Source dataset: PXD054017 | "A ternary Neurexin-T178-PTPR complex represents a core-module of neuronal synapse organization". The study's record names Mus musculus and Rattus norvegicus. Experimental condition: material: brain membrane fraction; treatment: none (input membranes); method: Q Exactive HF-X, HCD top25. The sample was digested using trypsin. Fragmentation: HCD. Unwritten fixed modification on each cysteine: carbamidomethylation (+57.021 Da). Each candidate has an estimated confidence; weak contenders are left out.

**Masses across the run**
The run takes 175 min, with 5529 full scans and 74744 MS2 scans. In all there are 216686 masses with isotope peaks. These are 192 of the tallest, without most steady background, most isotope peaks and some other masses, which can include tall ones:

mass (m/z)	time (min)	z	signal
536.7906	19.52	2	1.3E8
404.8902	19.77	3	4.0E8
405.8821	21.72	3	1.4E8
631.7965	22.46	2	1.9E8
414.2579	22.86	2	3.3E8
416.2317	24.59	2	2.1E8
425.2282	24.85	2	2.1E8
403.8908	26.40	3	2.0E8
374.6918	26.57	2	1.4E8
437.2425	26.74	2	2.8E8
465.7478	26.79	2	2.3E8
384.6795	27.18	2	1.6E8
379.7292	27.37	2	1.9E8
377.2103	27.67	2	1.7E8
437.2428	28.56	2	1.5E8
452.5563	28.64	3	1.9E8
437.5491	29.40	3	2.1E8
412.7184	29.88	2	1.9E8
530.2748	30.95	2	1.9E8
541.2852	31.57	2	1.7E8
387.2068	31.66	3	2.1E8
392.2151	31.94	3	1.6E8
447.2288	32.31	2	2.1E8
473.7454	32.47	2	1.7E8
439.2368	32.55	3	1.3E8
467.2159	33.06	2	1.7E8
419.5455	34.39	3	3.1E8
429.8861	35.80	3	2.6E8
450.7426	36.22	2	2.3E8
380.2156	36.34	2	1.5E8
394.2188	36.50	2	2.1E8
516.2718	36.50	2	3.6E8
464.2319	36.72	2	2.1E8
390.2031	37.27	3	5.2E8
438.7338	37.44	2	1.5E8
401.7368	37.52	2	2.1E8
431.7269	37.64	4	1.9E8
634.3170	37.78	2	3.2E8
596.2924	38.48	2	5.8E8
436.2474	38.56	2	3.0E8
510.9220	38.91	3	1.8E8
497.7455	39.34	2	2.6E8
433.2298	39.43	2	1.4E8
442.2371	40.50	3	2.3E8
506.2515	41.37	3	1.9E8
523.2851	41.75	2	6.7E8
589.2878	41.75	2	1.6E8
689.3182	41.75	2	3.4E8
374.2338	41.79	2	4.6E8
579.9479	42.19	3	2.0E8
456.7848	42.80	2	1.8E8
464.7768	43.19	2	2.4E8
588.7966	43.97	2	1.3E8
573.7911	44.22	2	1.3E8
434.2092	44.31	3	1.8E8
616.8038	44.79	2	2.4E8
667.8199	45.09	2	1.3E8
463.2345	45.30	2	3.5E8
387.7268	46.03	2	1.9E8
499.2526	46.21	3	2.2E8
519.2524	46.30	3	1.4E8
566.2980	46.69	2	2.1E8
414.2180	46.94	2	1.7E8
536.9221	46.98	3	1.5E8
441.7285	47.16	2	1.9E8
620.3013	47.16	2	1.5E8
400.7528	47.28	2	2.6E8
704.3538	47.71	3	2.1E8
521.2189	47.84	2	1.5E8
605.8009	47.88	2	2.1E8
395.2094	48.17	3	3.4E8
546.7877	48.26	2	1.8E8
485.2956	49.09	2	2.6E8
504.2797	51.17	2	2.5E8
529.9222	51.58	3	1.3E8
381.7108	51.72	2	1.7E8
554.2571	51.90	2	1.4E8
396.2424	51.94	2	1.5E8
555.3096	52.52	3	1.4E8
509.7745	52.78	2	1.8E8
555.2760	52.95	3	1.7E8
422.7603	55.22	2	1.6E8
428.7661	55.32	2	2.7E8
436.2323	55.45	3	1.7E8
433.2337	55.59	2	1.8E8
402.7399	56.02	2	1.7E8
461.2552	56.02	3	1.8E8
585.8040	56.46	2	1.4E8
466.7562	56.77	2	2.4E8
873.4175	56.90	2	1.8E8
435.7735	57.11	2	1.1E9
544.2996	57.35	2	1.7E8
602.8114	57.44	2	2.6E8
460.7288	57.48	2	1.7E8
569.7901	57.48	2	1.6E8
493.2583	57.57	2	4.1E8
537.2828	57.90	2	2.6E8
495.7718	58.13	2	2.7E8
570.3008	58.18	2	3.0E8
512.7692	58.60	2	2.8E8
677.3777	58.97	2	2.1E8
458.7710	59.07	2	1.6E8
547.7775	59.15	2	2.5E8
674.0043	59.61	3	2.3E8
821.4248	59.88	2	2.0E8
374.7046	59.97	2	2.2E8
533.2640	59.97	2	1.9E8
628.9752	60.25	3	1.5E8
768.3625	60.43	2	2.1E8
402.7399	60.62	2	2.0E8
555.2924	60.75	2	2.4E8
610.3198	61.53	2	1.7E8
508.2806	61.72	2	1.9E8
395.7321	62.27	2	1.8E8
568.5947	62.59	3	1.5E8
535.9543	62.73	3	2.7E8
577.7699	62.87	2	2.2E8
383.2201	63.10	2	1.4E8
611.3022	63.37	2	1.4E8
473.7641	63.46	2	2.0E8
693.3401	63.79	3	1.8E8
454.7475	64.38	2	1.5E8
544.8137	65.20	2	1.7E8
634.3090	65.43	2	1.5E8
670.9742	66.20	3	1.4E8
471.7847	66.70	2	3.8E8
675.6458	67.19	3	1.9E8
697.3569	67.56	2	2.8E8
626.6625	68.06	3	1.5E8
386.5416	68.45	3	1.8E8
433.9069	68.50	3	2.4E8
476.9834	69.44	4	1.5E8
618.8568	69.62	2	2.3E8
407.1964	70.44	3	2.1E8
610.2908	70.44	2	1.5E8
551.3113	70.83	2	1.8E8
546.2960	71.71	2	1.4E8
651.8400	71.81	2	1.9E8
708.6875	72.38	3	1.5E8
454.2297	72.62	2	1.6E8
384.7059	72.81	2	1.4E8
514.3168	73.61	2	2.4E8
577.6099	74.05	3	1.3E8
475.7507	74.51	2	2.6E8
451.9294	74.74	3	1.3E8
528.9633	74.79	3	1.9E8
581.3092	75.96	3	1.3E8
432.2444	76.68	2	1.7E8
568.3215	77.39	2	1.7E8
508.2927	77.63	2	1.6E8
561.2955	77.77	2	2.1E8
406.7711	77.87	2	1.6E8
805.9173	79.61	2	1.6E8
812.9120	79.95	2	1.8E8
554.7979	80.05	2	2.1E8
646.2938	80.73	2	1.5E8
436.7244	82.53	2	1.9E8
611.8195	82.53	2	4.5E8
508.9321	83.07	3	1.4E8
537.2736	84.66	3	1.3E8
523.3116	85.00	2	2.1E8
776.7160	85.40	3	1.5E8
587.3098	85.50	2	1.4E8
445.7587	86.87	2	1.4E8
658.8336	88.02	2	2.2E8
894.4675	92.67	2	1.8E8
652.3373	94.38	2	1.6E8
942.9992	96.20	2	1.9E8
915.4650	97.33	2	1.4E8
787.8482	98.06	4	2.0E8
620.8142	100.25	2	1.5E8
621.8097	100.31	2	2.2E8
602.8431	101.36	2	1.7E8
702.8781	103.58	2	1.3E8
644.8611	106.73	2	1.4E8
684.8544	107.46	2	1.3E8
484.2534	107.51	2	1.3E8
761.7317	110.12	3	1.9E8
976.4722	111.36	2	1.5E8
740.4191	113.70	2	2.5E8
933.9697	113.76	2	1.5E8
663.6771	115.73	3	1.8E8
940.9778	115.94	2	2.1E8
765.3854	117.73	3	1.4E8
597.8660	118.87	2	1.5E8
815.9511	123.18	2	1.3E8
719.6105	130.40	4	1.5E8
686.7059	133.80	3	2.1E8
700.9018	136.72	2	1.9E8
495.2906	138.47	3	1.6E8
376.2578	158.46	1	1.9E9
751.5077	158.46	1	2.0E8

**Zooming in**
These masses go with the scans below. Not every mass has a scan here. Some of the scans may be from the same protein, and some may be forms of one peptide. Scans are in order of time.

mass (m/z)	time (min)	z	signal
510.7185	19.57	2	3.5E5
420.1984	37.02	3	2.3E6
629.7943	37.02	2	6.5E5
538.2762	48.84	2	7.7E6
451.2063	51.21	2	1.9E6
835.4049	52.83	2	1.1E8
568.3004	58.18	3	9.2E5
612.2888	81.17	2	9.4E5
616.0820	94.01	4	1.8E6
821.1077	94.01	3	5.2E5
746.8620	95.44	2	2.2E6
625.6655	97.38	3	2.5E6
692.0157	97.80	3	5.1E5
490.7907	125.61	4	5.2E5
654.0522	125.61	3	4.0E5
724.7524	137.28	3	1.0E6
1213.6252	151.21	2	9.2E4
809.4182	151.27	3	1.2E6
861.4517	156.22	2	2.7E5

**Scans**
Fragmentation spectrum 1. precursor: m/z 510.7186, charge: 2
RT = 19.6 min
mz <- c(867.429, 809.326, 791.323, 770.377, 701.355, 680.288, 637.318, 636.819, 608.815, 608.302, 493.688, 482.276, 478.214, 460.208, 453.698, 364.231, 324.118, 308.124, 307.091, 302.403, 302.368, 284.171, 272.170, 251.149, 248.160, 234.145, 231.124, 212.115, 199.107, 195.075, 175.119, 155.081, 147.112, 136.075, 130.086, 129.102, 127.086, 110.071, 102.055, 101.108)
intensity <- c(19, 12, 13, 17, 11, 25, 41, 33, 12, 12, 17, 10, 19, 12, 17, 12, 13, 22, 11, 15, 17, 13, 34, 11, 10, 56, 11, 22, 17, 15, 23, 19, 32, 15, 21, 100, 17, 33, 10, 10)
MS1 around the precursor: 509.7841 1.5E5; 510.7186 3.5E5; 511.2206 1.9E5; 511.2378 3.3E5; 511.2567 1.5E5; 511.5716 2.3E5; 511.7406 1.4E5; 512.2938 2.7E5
Rank 1: NPEAMEDSK (confidence 99%)
From: Cadherin-6 (Cdh6, P97326)
Ions assigned: imm. K (101.108); imm. E (102.055); y1-18 (129.102); y1-17 (130.086); y1 (147.112); b2-17 (195.075); y2 (234.145); b3-17 (324.118); y8^2+ (453.698); y4-18 (460.208); y4 (478.214); y6 (680.288); y7-18 (791.323); y7 (809.326)

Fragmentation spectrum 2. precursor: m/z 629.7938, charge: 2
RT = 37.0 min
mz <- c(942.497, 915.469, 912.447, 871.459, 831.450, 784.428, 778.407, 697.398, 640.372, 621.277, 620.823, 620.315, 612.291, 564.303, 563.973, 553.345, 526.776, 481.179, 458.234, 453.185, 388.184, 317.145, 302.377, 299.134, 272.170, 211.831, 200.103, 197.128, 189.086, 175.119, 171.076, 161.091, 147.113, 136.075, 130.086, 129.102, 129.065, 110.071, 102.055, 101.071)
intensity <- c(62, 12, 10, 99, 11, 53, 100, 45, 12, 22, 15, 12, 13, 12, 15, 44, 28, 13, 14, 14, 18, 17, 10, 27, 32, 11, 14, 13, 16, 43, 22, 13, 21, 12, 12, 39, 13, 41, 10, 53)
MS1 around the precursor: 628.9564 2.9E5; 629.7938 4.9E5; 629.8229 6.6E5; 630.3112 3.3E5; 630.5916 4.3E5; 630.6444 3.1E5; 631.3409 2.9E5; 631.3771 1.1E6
Rank 1: NNDHPEITYR (confidence 85%)
From: Disheveled-associated activator of morphogenesis 1 (Daam1, Q8BPM0)
Ions assigned: imm. E (102.055); imm. H (110.071); imm. Y (136.075); y1 (175.119); a4 (453.185); y7^2+ (458.234); b4 (481.179); precursor-17^2+ (621.277); y6 (778.407); y7 (915.469)

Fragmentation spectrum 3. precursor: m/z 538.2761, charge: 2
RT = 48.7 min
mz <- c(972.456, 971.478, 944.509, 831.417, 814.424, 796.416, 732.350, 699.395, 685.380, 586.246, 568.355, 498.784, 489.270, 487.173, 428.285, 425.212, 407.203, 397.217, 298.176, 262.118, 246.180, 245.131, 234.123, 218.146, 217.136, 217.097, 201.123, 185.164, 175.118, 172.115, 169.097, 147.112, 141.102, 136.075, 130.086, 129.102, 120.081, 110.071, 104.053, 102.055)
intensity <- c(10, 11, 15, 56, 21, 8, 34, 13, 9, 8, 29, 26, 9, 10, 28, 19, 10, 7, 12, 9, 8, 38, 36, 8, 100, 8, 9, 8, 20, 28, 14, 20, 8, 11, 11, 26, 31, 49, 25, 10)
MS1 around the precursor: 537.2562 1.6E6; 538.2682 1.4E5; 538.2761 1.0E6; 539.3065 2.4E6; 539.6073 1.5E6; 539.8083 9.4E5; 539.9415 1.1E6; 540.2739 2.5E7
Rank 1: MLVNENEVK (confidence 95%)
From: Disheveled-associated activator of morphogenesis 1 (Daam1, Q8BPM0)
Ions assigned: imm. E (102.055); imm. M (104.053); y1-18 (129.102); y1-17 (130.086); y1 (147.112); a2 (217.136); b2 (245.131); y2 (246.180); y7-18^2+ (407.203); int. NENE (487.173); y4 (489.270); y6 (732.350); y7 (831.417); y8 (944.509)

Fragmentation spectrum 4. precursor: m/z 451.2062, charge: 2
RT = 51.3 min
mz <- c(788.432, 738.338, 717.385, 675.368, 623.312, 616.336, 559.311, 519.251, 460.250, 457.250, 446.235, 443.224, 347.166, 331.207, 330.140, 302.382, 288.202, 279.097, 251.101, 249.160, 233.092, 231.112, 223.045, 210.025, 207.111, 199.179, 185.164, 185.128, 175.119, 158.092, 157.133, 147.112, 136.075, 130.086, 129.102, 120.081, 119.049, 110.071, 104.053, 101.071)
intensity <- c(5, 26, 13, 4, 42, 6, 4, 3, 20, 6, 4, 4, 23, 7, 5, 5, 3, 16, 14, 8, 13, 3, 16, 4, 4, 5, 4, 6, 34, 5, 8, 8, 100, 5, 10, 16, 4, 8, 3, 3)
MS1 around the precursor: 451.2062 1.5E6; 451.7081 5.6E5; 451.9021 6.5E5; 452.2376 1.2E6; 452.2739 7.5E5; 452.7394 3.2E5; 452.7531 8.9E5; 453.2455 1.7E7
Rank 1: YDYLGDR (confidence 99%)
From: Pleckstrin homology domain-containing family A member 6 (Plekha6, Q7TQG1)
Ions assigned: imm. Y (136.075); y1-17 (158.092); y1 (175.119); a2 (251.101); b2 (279.097); y3-17 (330.140); y3 (347.166); y4-17 (443.224); y4 (460.250); y5 (623.312); y6 (738.338)

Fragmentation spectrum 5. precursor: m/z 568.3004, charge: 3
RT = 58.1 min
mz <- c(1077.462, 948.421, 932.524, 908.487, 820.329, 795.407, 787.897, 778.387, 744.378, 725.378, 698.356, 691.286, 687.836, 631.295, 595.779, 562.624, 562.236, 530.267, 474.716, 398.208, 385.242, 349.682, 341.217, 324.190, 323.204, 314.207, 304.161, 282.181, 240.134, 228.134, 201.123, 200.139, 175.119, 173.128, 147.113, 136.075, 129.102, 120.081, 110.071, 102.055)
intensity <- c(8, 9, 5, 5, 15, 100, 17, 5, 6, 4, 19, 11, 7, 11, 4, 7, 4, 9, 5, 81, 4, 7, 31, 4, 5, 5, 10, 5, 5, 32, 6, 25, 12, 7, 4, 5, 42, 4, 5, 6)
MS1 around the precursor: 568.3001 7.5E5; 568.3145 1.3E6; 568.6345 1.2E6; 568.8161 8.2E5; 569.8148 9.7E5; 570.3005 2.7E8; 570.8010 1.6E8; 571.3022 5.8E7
Rank 1: KSLLALEKEEEEER (confidence 99%)
From: Disheveled-associated activator of morphogenesis 1 (Daam1, Q8BPM0)
Ions assigned: imm. E (102.055); y1 (175.119); y2 (304.161); int. SLL (314.207); int. SLLA (385.242); y7^2+ (474.716); y4 (562.236); precursor-17^3+ (562.624); y9^2+ (595.779); y10^2+ (631.295); y11^2+ (687.836); y5 (691.286); y12^2+ (744.378); y13^2+ (787.897); y6 (820.329); y7 (948.421); y8 (1077.462)

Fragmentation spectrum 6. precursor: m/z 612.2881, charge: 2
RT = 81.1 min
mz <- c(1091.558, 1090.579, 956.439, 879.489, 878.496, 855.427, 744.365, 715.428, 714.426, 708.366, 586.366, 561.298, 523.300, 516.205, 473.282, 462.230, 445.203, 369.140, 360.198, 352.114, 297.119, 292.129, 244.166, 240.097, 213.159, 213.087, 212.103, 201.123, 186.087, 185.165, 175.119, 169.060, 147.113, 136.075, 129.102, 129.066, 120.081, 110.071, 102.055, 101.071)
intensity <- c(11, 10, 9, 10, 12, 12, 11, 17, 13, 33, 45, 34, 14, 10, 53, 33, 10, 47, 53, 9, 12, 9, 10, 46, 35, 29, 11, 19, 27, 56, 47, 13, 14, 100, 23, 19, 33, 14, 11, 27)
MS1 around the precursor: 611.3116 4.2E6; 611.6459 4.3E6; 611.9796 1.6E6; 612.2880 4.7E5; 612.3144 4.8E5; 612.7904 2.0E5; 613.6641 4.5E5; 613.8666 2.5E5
Rank 1: [Gln->pyro-Glu]-QQEFFVNNSK (confidence 99%)
From: Disheveled-associated activator of morphogenesis 1 (Daam1, Q8BPM0)
Ions assigned: imm. Q (101.071); imm. E (102.055); imm. F (120.081); y1-18 (129.102); y1 (147.113); a2 (212.103); b2 (240.097); b3-17 (352.114); b3 (369.140); y4-17 (445.203); y4 (462.230); b4 (516.205); y5 (561.298); y6 (708.366); y7 (855.427)
Likely also present: VIEGQTDPDYQLLGQR/3 at m/z 611.31, with y1 (175.119); b2 (213.159); y3 (360.198); y4 (473.282); y5 (586.366); y6 (714.426)

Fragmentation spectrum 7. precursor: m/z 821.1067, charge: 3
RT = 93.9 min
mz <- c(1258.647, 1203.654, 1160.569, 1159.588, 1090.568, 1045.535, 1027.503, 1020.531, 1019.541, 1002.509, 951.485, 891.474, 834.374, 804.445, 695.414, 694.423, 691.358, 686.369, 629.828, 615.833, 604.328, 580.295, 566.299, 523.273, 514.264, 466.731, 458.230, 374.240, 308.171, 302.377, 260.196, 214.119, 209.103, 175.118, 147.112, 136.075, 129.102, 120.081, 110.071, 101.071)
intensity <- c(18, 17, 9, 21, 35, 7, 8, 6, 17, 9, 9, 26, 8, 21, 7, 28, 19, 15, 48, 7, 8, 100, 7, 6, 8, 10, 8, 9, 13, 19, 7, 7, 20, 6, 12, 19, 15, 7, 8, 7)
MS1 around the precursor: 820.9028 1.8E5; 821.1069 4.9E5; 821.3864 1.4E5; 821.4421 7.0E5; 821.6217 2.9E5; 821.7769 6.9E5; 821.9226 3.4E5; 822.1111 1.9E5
Rank 1: AHVLAHSESINVIAQSLSTENIK (confidence 99%)
From: Disheveled-associated activator of morphogenesis 1 (Daam1, Q8BPM0)
Ions assigned: imm. Q (101.071); imm. H (110.071); y1-18 (129.102); y1 (147.112); b2 (209.103); int. NV (214.119); y2 (260.196); b3 (308.171); y3 (374.240); int. TENI (458.230); b9^2+ (466.731); b10-18^2+ (514.264); b10^2+ (523.273); b11^2+ (580.295); y5 (604.328); b12^2+ (629.828); b13^2+ (686.369); y6 (691.358); y7 (804.445); y8 (891.474); y9-17 (1002.509); y9 (1019.541); y9 iso1 (1020.531); b10 (1045.535); y10 (1090.568); b11 (1159.588); y11 (1203.654); b12 (1258.647)

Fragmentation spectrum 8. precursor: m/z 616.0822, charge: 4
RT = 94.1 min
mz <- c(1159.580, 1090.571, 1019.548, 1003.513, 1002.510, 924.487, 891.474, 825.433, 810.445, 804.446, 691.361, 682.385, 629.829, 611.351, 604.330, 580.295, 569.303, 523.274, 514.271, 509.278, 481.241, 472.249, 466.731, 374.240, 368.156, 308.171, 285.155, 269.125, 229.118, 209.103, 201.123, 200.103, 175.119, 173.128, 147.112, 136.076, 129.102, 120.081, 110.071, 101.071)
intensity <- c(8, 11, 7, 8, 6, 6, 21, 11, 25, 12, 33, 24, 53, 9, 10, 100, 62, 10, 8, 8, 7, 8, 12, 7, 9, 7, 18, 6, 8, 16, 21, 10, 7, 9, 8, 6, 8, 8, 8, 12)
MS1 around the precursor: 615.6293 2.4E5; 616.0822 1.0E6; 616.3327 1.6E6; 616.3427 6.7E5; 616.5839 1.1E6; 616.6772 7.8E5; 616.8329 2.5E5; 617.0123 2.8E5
Same neutral mass as scan 7, in a different charge state and at about the same time. Shared peaks include that scan's b12^2+, y1, y3, y5, y6, y7, y8 and y10.
Rank 1: AHVLAHSESINVIAQSLSTENIK (confidence 99%)
From: Disheveled-associated activator of morphogenesis 1 (Daam1, Q8BPM0)
Ions assigned: imm. Q (101.071); imm. H (110.071); y1-18 (129.102); y1 (147.112); int. SI-28 (173.128); int. AQ (200.103); int. SI (201.123); b2 (209.103); b3 (308.171); y3 (374.240); b9^2+ (466.731); b10-18^2+ (514.271); b10^2+ (523.274); b11^2+ (580.295); y5 (604.330); b12^2+ (629.829); y6 (691.361); y7 (804.446); y8 (891.474); y9-17 (1002.510); y10 (1090.571); b11 (1159.580)
Likely also present: QQQLLAQNLQLPPEAR/3 at m/z 616.34, with y1 (175.119); y4 (472.249); y5 (569.303); b5 (611.351); b6 (682.385); b7 (810.445); b8 (924.487)

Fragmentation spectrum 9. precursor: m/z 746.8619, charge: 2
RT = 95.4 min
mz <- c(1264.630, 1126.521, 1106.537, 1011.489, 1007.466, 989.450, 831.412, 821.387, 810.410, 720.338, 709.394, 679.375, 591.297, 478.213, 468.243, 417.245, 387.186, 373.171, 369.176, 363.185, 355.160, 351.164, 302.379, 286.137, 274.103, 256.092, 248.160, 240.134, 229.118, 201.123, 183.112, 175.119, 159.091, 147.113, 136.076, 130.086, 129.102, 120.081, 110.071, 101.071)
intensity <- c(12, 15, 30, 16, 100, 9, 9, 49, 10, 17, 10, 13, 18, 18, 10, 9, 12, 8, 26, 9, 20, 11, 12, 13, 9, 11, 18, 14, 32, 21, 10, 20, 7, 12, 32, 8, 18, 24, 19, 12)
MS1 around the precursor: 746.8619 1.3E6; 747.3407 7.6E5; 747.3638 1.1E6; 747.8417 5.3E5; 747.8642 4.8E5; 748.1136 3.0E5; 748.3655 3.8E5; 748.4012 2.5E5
Rank 1: LDGTVWTEIDDTK (confidence 99%)
From: Disheveled-associated activator of morphogenesis 1 (Daam1, Q8BPM0)
Ions assigned: y1-18 (129.102); y1-17 (130.086); y1 (147.113); imm. W (159.091); a2 (201.123); b2 (229.118); y2 (248.160); int. DGT-18 (256.092); int. DGT (274.103); b3 (286.137); y3 (363.185); b4-18 (369.176); int. DGTV (373.171); b4 (387.186); b5-18 (468.243); y4 (478.213); y5 (591.297); y6 (720.338); y7 (821.387); y8-18 (989.450); y8 (1007.466); y9 (1106.537)
Likely also present: FGYDSNMYVLER/2 at m/z 747.34, with y1 (175.119); y3 (417.245); y5 (679.375); y6 (810.410); y8 (1011.489); y9 (1126.521)

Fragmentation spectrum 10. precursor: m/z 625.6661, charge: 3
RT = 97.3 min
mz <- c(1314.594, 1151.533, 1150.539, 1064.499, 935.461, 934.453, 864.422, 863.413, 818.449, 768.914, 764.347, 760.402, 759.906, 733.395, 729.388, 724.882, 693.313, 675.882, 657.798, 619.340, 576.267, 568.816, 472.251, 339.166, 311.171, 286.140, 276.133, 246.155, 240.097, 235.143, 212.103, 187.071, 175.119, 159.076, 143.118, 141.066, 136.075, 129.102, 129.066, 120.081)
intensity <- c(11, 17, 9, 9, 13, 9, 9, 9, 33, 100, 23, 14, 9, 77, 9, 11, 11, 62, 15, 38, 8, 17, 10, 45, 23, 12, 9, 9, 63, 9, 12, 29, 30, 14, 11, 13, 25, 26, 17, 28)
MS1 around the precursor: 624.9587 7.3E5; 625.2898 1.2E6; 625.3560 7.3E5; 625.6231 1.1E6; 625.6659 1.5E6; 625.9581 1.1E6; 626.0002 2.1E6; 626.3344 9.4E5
Rank 1: [Gln->pyro-Glu]-QQVADLTAQLHELNRR (confidence 90%)
From: Disheveled-associated activator of morphogenesis 1 (Daam1, Q8BPM0)
Ions assigned: int. AD-28 (159.076); y1 (175.119); int. AD (187.071); a2 (212.103); b2 (240.097); int. VAD (286.140); a3 (311.171); b3 (339.166); y9^2+ (568.816); y10^2+ (619.340); y11^2+ (675.882); y12-17^2+ (724.882); y12^2+ (733.395); y13-18^2+ (759.906); y13-17^2+ (760.402); y13^2+ (768.914); y14^2+ (818.449)

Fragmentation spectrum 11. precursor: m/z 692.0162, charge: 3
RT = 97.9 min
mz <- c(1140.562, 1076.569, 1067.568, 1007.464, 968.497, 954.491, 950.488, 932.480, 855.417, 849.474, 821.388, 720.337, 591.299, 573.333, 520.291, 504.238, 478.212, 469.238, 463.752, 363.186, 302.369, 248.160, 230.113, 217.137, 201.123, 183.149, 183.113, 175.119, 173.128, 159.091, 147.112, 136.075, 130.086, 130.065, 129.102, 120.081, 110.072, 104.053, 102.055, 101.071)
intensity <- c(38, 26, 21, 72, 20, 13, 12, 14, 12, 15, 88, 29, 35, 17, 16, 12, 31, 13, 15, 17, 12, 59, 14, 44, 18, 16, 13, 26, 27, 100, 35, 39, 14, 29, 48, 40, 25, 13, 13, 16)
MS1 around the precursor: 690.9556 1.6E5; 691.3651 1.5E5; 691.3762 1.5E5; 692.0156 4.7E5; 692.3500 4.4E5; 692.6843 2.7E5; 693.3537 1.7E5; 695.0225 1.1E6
Compared with scan 9, this peptide measures about 581.32 Da heavier. Shared peaks include scan 9's y1, y2, y3, y4, y5, y6, y7 and y8. Shifted by that mass: that scan's b4 to 968.497 (b9 here).
Rank 1: LPENKLDGTVWTEIDDTK (confidence 99%)
From: Disheveled-associated activator of morphogenesis 1 (Daam1, Q8BPM0)
Ions assigned: imm. E (102.055); y1-18 (129.102); y1-17 (130.086); y1 (147.112); imm. W (159.091); int. TV-28 (173.128); int. TV-18 (183.113); a2 (183.149); int. TV (201.123); y2 (248.160); y3 (363.186); int. PENK (469.238); y4 (478.212); y8^2+ (504.238); y5 (591.299); y6 (720.337); y7 (821.388); b9-18 (950.488); b9 (968.497); y8 (1007.464); b10 (1067.568)

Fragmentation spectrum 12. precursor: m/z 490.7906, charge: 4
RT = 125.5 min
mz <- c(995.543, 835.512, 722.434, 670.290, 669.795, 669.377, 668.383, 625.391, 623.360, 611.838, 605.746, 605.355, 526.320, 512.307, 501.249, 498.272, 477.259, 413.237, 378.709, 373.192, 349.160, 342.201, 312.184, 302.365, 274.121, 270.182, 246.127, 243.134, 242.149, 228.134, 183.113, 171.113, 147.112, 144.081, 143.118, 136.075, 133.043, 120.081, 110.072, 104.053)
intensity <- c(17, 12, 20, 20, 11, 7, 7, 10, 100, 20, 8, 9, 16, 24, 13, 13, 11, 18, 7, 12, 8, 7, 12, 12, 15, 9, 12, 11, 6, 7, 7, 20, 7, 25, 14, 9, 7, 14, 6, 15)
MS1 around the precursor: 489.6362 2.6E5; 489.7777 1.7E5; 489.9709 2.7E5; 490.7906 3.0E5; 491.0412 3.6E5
Rank 1: VAVLEILGAVCLVPGGHKK (confidence 99%)
From: Disheveled-associated activator of morphogenesis 1 (Daam1, Q8BPM0) (or a close relative)
Ions assigned: imm. H (110.072); imm. C(cam) (133.043); a2 (143.118); y1 (147.112); b2 (171.113); int. GAV (228.134); int. LGA (242.149); int. LE (243.134); int. CL-28 (246.127); b3 (270.182); int. CL (274.121); y6^2+ (312.184); int. VLE (342.201); int. PGGH (349.160); int. VCL (373.192); int. AVLE (413.237); int. PGGHK (477.259); y9^2+ (498.272); b5 (512.307); b18^3+ (605.355); y12^2+ (611.838); y6 (623.360); b6 (625.391); y13^2+ (668.383); y7 (722.434); y8 (835.512); y9 (995.543)

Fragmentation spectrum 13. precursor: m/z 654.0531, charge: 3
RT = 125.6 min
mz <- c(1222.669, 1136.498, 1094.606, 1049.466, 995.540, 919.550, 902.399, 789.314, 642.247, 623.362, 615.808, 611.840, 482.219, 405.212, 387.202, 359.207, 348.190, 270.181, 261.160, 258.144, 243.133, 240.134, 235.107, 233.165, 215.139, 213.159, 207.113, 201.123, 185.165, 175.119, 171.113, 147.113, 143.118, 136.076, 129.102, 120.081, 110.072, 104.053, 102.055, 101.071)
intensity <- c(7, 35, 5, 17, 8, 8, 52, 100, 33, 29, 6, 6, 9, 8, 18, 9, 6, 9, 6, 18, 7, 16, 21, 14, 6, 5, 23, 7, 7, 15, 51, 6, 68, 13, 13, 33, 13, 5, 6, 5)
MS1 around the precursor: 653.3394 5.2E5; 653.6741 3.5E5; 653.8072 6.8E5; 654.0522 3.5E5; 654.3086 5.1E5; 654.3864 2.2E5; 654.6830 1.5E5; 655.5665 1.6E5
Same neutral mass as scan 12, at another charge and at about the same time. Recurring here: that scan's b2, b3, y1, y6, y9 and y12^2+.
Rank 1: VAVLEILGAVCLVPGGHKK (confidence 90%)
From: Disheveled-associated activator of morphogenesis 1 (Daam1, Q8BPM0) (or a close relative)
Ions assigned: imm. E (102.055); imm. H (110.072); y1-18 (129.102); a2 (143.118); y1 (147.113); b2 (171.113); b3 (270.181); y12^2+ (611.840); y6 (623.362); y9 (995.540); y10 (1094.606); y12 (1222.669)
Likely also present: GISFIFCCFR/2 at m/z 653.81, with y1 (175.119); b3 (258.144); b4 (405.212); y3 (482.219); y4 (642.247); y5 (789.314); y6 (902.399); y7 (1049.466); y8 (1136.498)

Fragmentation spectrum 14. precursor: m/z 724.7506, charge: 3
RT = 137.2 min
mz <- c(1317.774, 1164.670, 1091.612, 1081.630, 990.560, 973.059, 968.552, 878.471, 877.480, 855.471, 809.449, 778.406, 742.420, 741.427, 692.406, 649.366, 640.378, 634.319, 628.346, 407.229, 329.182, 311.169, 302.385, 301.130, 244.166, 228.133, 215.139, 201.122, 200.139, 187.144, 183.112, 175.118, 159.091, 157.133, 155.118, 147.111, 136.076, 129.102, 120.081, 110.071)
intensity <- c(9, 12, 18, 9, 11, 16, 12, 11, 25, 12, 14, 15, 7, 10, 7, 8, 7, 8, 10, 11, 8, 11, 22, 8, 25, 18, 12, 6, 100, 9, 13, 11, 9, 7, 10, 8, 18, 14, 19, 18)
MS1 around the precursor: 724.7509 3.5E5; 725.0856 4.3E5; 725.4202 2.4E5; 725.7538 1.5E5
Rank 1: NITLLHYLITIVENKYPK (confidence 99%)
From: Disheveled-associated activator of morphogenesis 1 (Daam1, Q8BPM0)
Ions assigned: imm. H (110.071); y1-18 (129.102); imm. Y (136.076); y1 (147.111); int. IT-28 (187.144); a2 (200.139); int. IT (215.139); b2 (228.133); y2 (244.166); int. HY (301.130); b3-18 (311.169); b3 (329.182); y3 (407.229); y5 (649.366); b6 (692.406); y6 (778.406); y13^2+ (809.449); b7 (855.471); y7 (877.480); y7 iso1 (878.471); b8 (968.552); y16^2+ (973.059); y8 (990.560); b9 (1081.630); y9 (1091.612); b10-18 (1164.670); y11 (1317.774)

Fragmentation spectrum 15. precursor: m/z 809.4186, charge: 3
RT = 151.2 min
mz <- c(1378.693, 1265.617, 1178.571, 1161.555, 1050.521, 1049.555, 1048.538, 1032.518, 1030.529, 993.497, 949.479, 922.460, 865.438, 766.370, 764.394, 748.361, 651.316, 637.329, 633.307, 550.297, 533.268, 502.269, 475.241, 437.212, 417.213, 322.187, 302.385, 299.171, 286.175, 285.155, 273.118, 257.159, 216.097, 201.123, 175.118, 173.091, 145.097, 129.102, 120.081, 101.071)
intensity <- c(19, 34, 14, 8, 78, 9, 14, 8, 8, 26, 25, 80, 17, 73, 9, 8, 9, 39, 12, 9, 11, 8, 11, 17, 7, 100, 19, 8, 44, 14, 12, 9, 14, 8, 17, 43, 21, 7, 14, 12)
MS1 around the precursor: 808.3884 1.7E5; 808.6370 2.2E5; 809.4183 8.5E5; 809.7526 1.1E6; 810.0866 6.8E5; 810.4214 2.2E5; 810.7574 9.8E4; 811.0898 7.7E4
Rank 1: TAIMSFINAVLSQGAGVESLDFR (confidence 99%)
From: Disheveled-associated activator of morphogenesis 1 (Daam1, Q8BPM0)
Ions assigned: imm. Q (101.071); imm. F (120.081); a2 (145.097); b2 (173.091); y1 (175.118); int. LS (201.123); int. SQ (216.097); int. SQG (273.118); int. NAV (285.155); b3 (286.175); int. INA (299.171); y2 (322.187); b4 (417.213); y3 (437.212); y4-17 (533.268); y4 (550.297); y12^2+ (633.307); y5 (637.329); b6 (651.316); y6-18 (748.361); b7 (764.394); y6 (766.370); y7 (865.438); y8 (922.460); b9 (949.479); y9 (993.497); b10-18 (1030.529); b10 (1048.538); b10 iso1 (1049.555); y10 (1050.521); y11-17 (1161.555); y11 (1178.571); y12 (1265.617); y13 (1378.693)

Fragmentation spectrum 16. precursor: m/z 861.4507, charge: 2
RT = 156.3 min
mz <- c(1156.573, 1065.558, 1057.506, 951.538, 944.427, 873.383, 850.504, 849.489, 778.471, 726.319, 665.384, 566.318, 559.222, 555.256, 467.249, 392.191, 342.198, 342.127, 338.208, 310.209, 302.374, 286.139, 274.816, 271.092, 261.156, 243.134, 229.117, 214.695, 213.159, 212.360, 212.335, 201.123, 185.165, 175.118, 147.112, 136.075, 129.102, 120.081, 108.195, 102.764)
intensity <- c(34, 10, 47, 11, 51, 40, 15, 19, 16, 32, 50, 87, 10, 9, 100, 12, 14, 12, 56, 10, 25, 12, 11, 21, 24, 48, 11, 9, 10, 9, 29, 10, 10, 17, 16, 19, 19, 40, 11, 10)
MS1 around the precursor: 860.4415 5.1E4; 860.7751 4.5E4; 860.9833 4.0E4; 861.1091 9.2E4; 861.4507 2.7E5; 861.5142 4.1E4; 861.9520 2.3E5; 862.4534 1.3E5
Rank 1: [Gln->pyro-Glu]-QLLEVVLAFGNYMNK (confidence 99%)
From: Disheveled-associated activator of morphogenesis 1 (Daam1, Q8BPM0)
Ions assigned: imm. F (120.081); y1-18 (129.102); imm. Y (136.075); y1 (147.112); int. VL-28 (185.165); int. EV-28 (201.123); int. VL (213.159); int. EV (229.117); int. LE (243.134); y2 (261.156); a3 (310.209); b3 (338.208); int. LEV (342.198); y3 (392.191); b4 (467.249); y4 (555.256); b5 (566.318); b6 (665.384); y6 (726.319); b7 (778.471); b8 (849.489); b8 iso1 (850.504); y7 (873.383); y8 (944.427); y9 (1057.506); y10 (1156.573)

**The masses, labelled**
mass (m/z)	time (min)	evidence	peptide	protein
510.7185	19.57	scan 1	NPEAMEDSK	Cdh6
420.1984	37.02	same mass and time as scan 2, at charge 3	NNDHPEITYR	Daam1
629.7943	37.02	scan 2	NNDHPEITYR	Daam1
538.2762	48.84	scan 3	MLVNENEVK	Daam1
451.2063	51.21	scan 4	YDYLGDR	Plekha6
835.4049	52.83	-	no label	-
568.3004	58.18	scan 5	KSLLALEKEEEEER	Daam1
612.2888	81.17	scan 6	[Gln->pyro-Glu]-QQEFFVNNSK	Daam1
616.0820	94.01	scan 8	AHVLAHSESINVIAQSLSTENIK	Daam1
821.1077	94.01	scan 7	AHVLAHSESINVIAQSLSTENIK	Daam1
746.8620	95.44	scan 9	LDGTVWTEIDDTK	Daam1
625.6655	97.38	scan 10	[Gln->pyro-Glu]-QQVADLTAQLHELNRR	Daam1
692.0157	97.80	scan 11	LPENKLDGTVWTEIDDTK	Daam1
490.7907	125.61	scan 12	VAVLEILGAVCLVPGGHKK	Daam1 (or a close relative)
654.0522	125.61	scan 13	VAVLEILGAVCLVPGGHKK	Daam1 (or a close relative)
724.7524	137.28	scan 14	NITLLHYLITIVENKYPK	Daam1
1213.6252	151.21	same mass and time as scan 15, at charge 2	TAIMSFINAVLSQGAGVESLDFR	Daam1
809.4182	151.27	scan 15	TAIMSFINAVLSQGAGVESLDFR	Daam1
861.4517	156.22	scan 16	[Gln->pyro-Glu]-QLLEVVLAFGNYMNK	Daam1

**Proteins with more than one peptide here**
- Scans 2, 3, 5, 6, 7, 8, 9, 10, 11, 12, 13, 14, 15 and 16: 12 peptides of Disheveled-associated activator of morphogenesis 1 (Daam1, Q8BPM0). These scans cover residues 20-29, 117-130, 196-218, 221-239, 279-301, 438-446, 506-521, 618-635, 655-664, 811-825 and 852-869 of its 1077 residues. 1 of the peptides could also come from a close relative.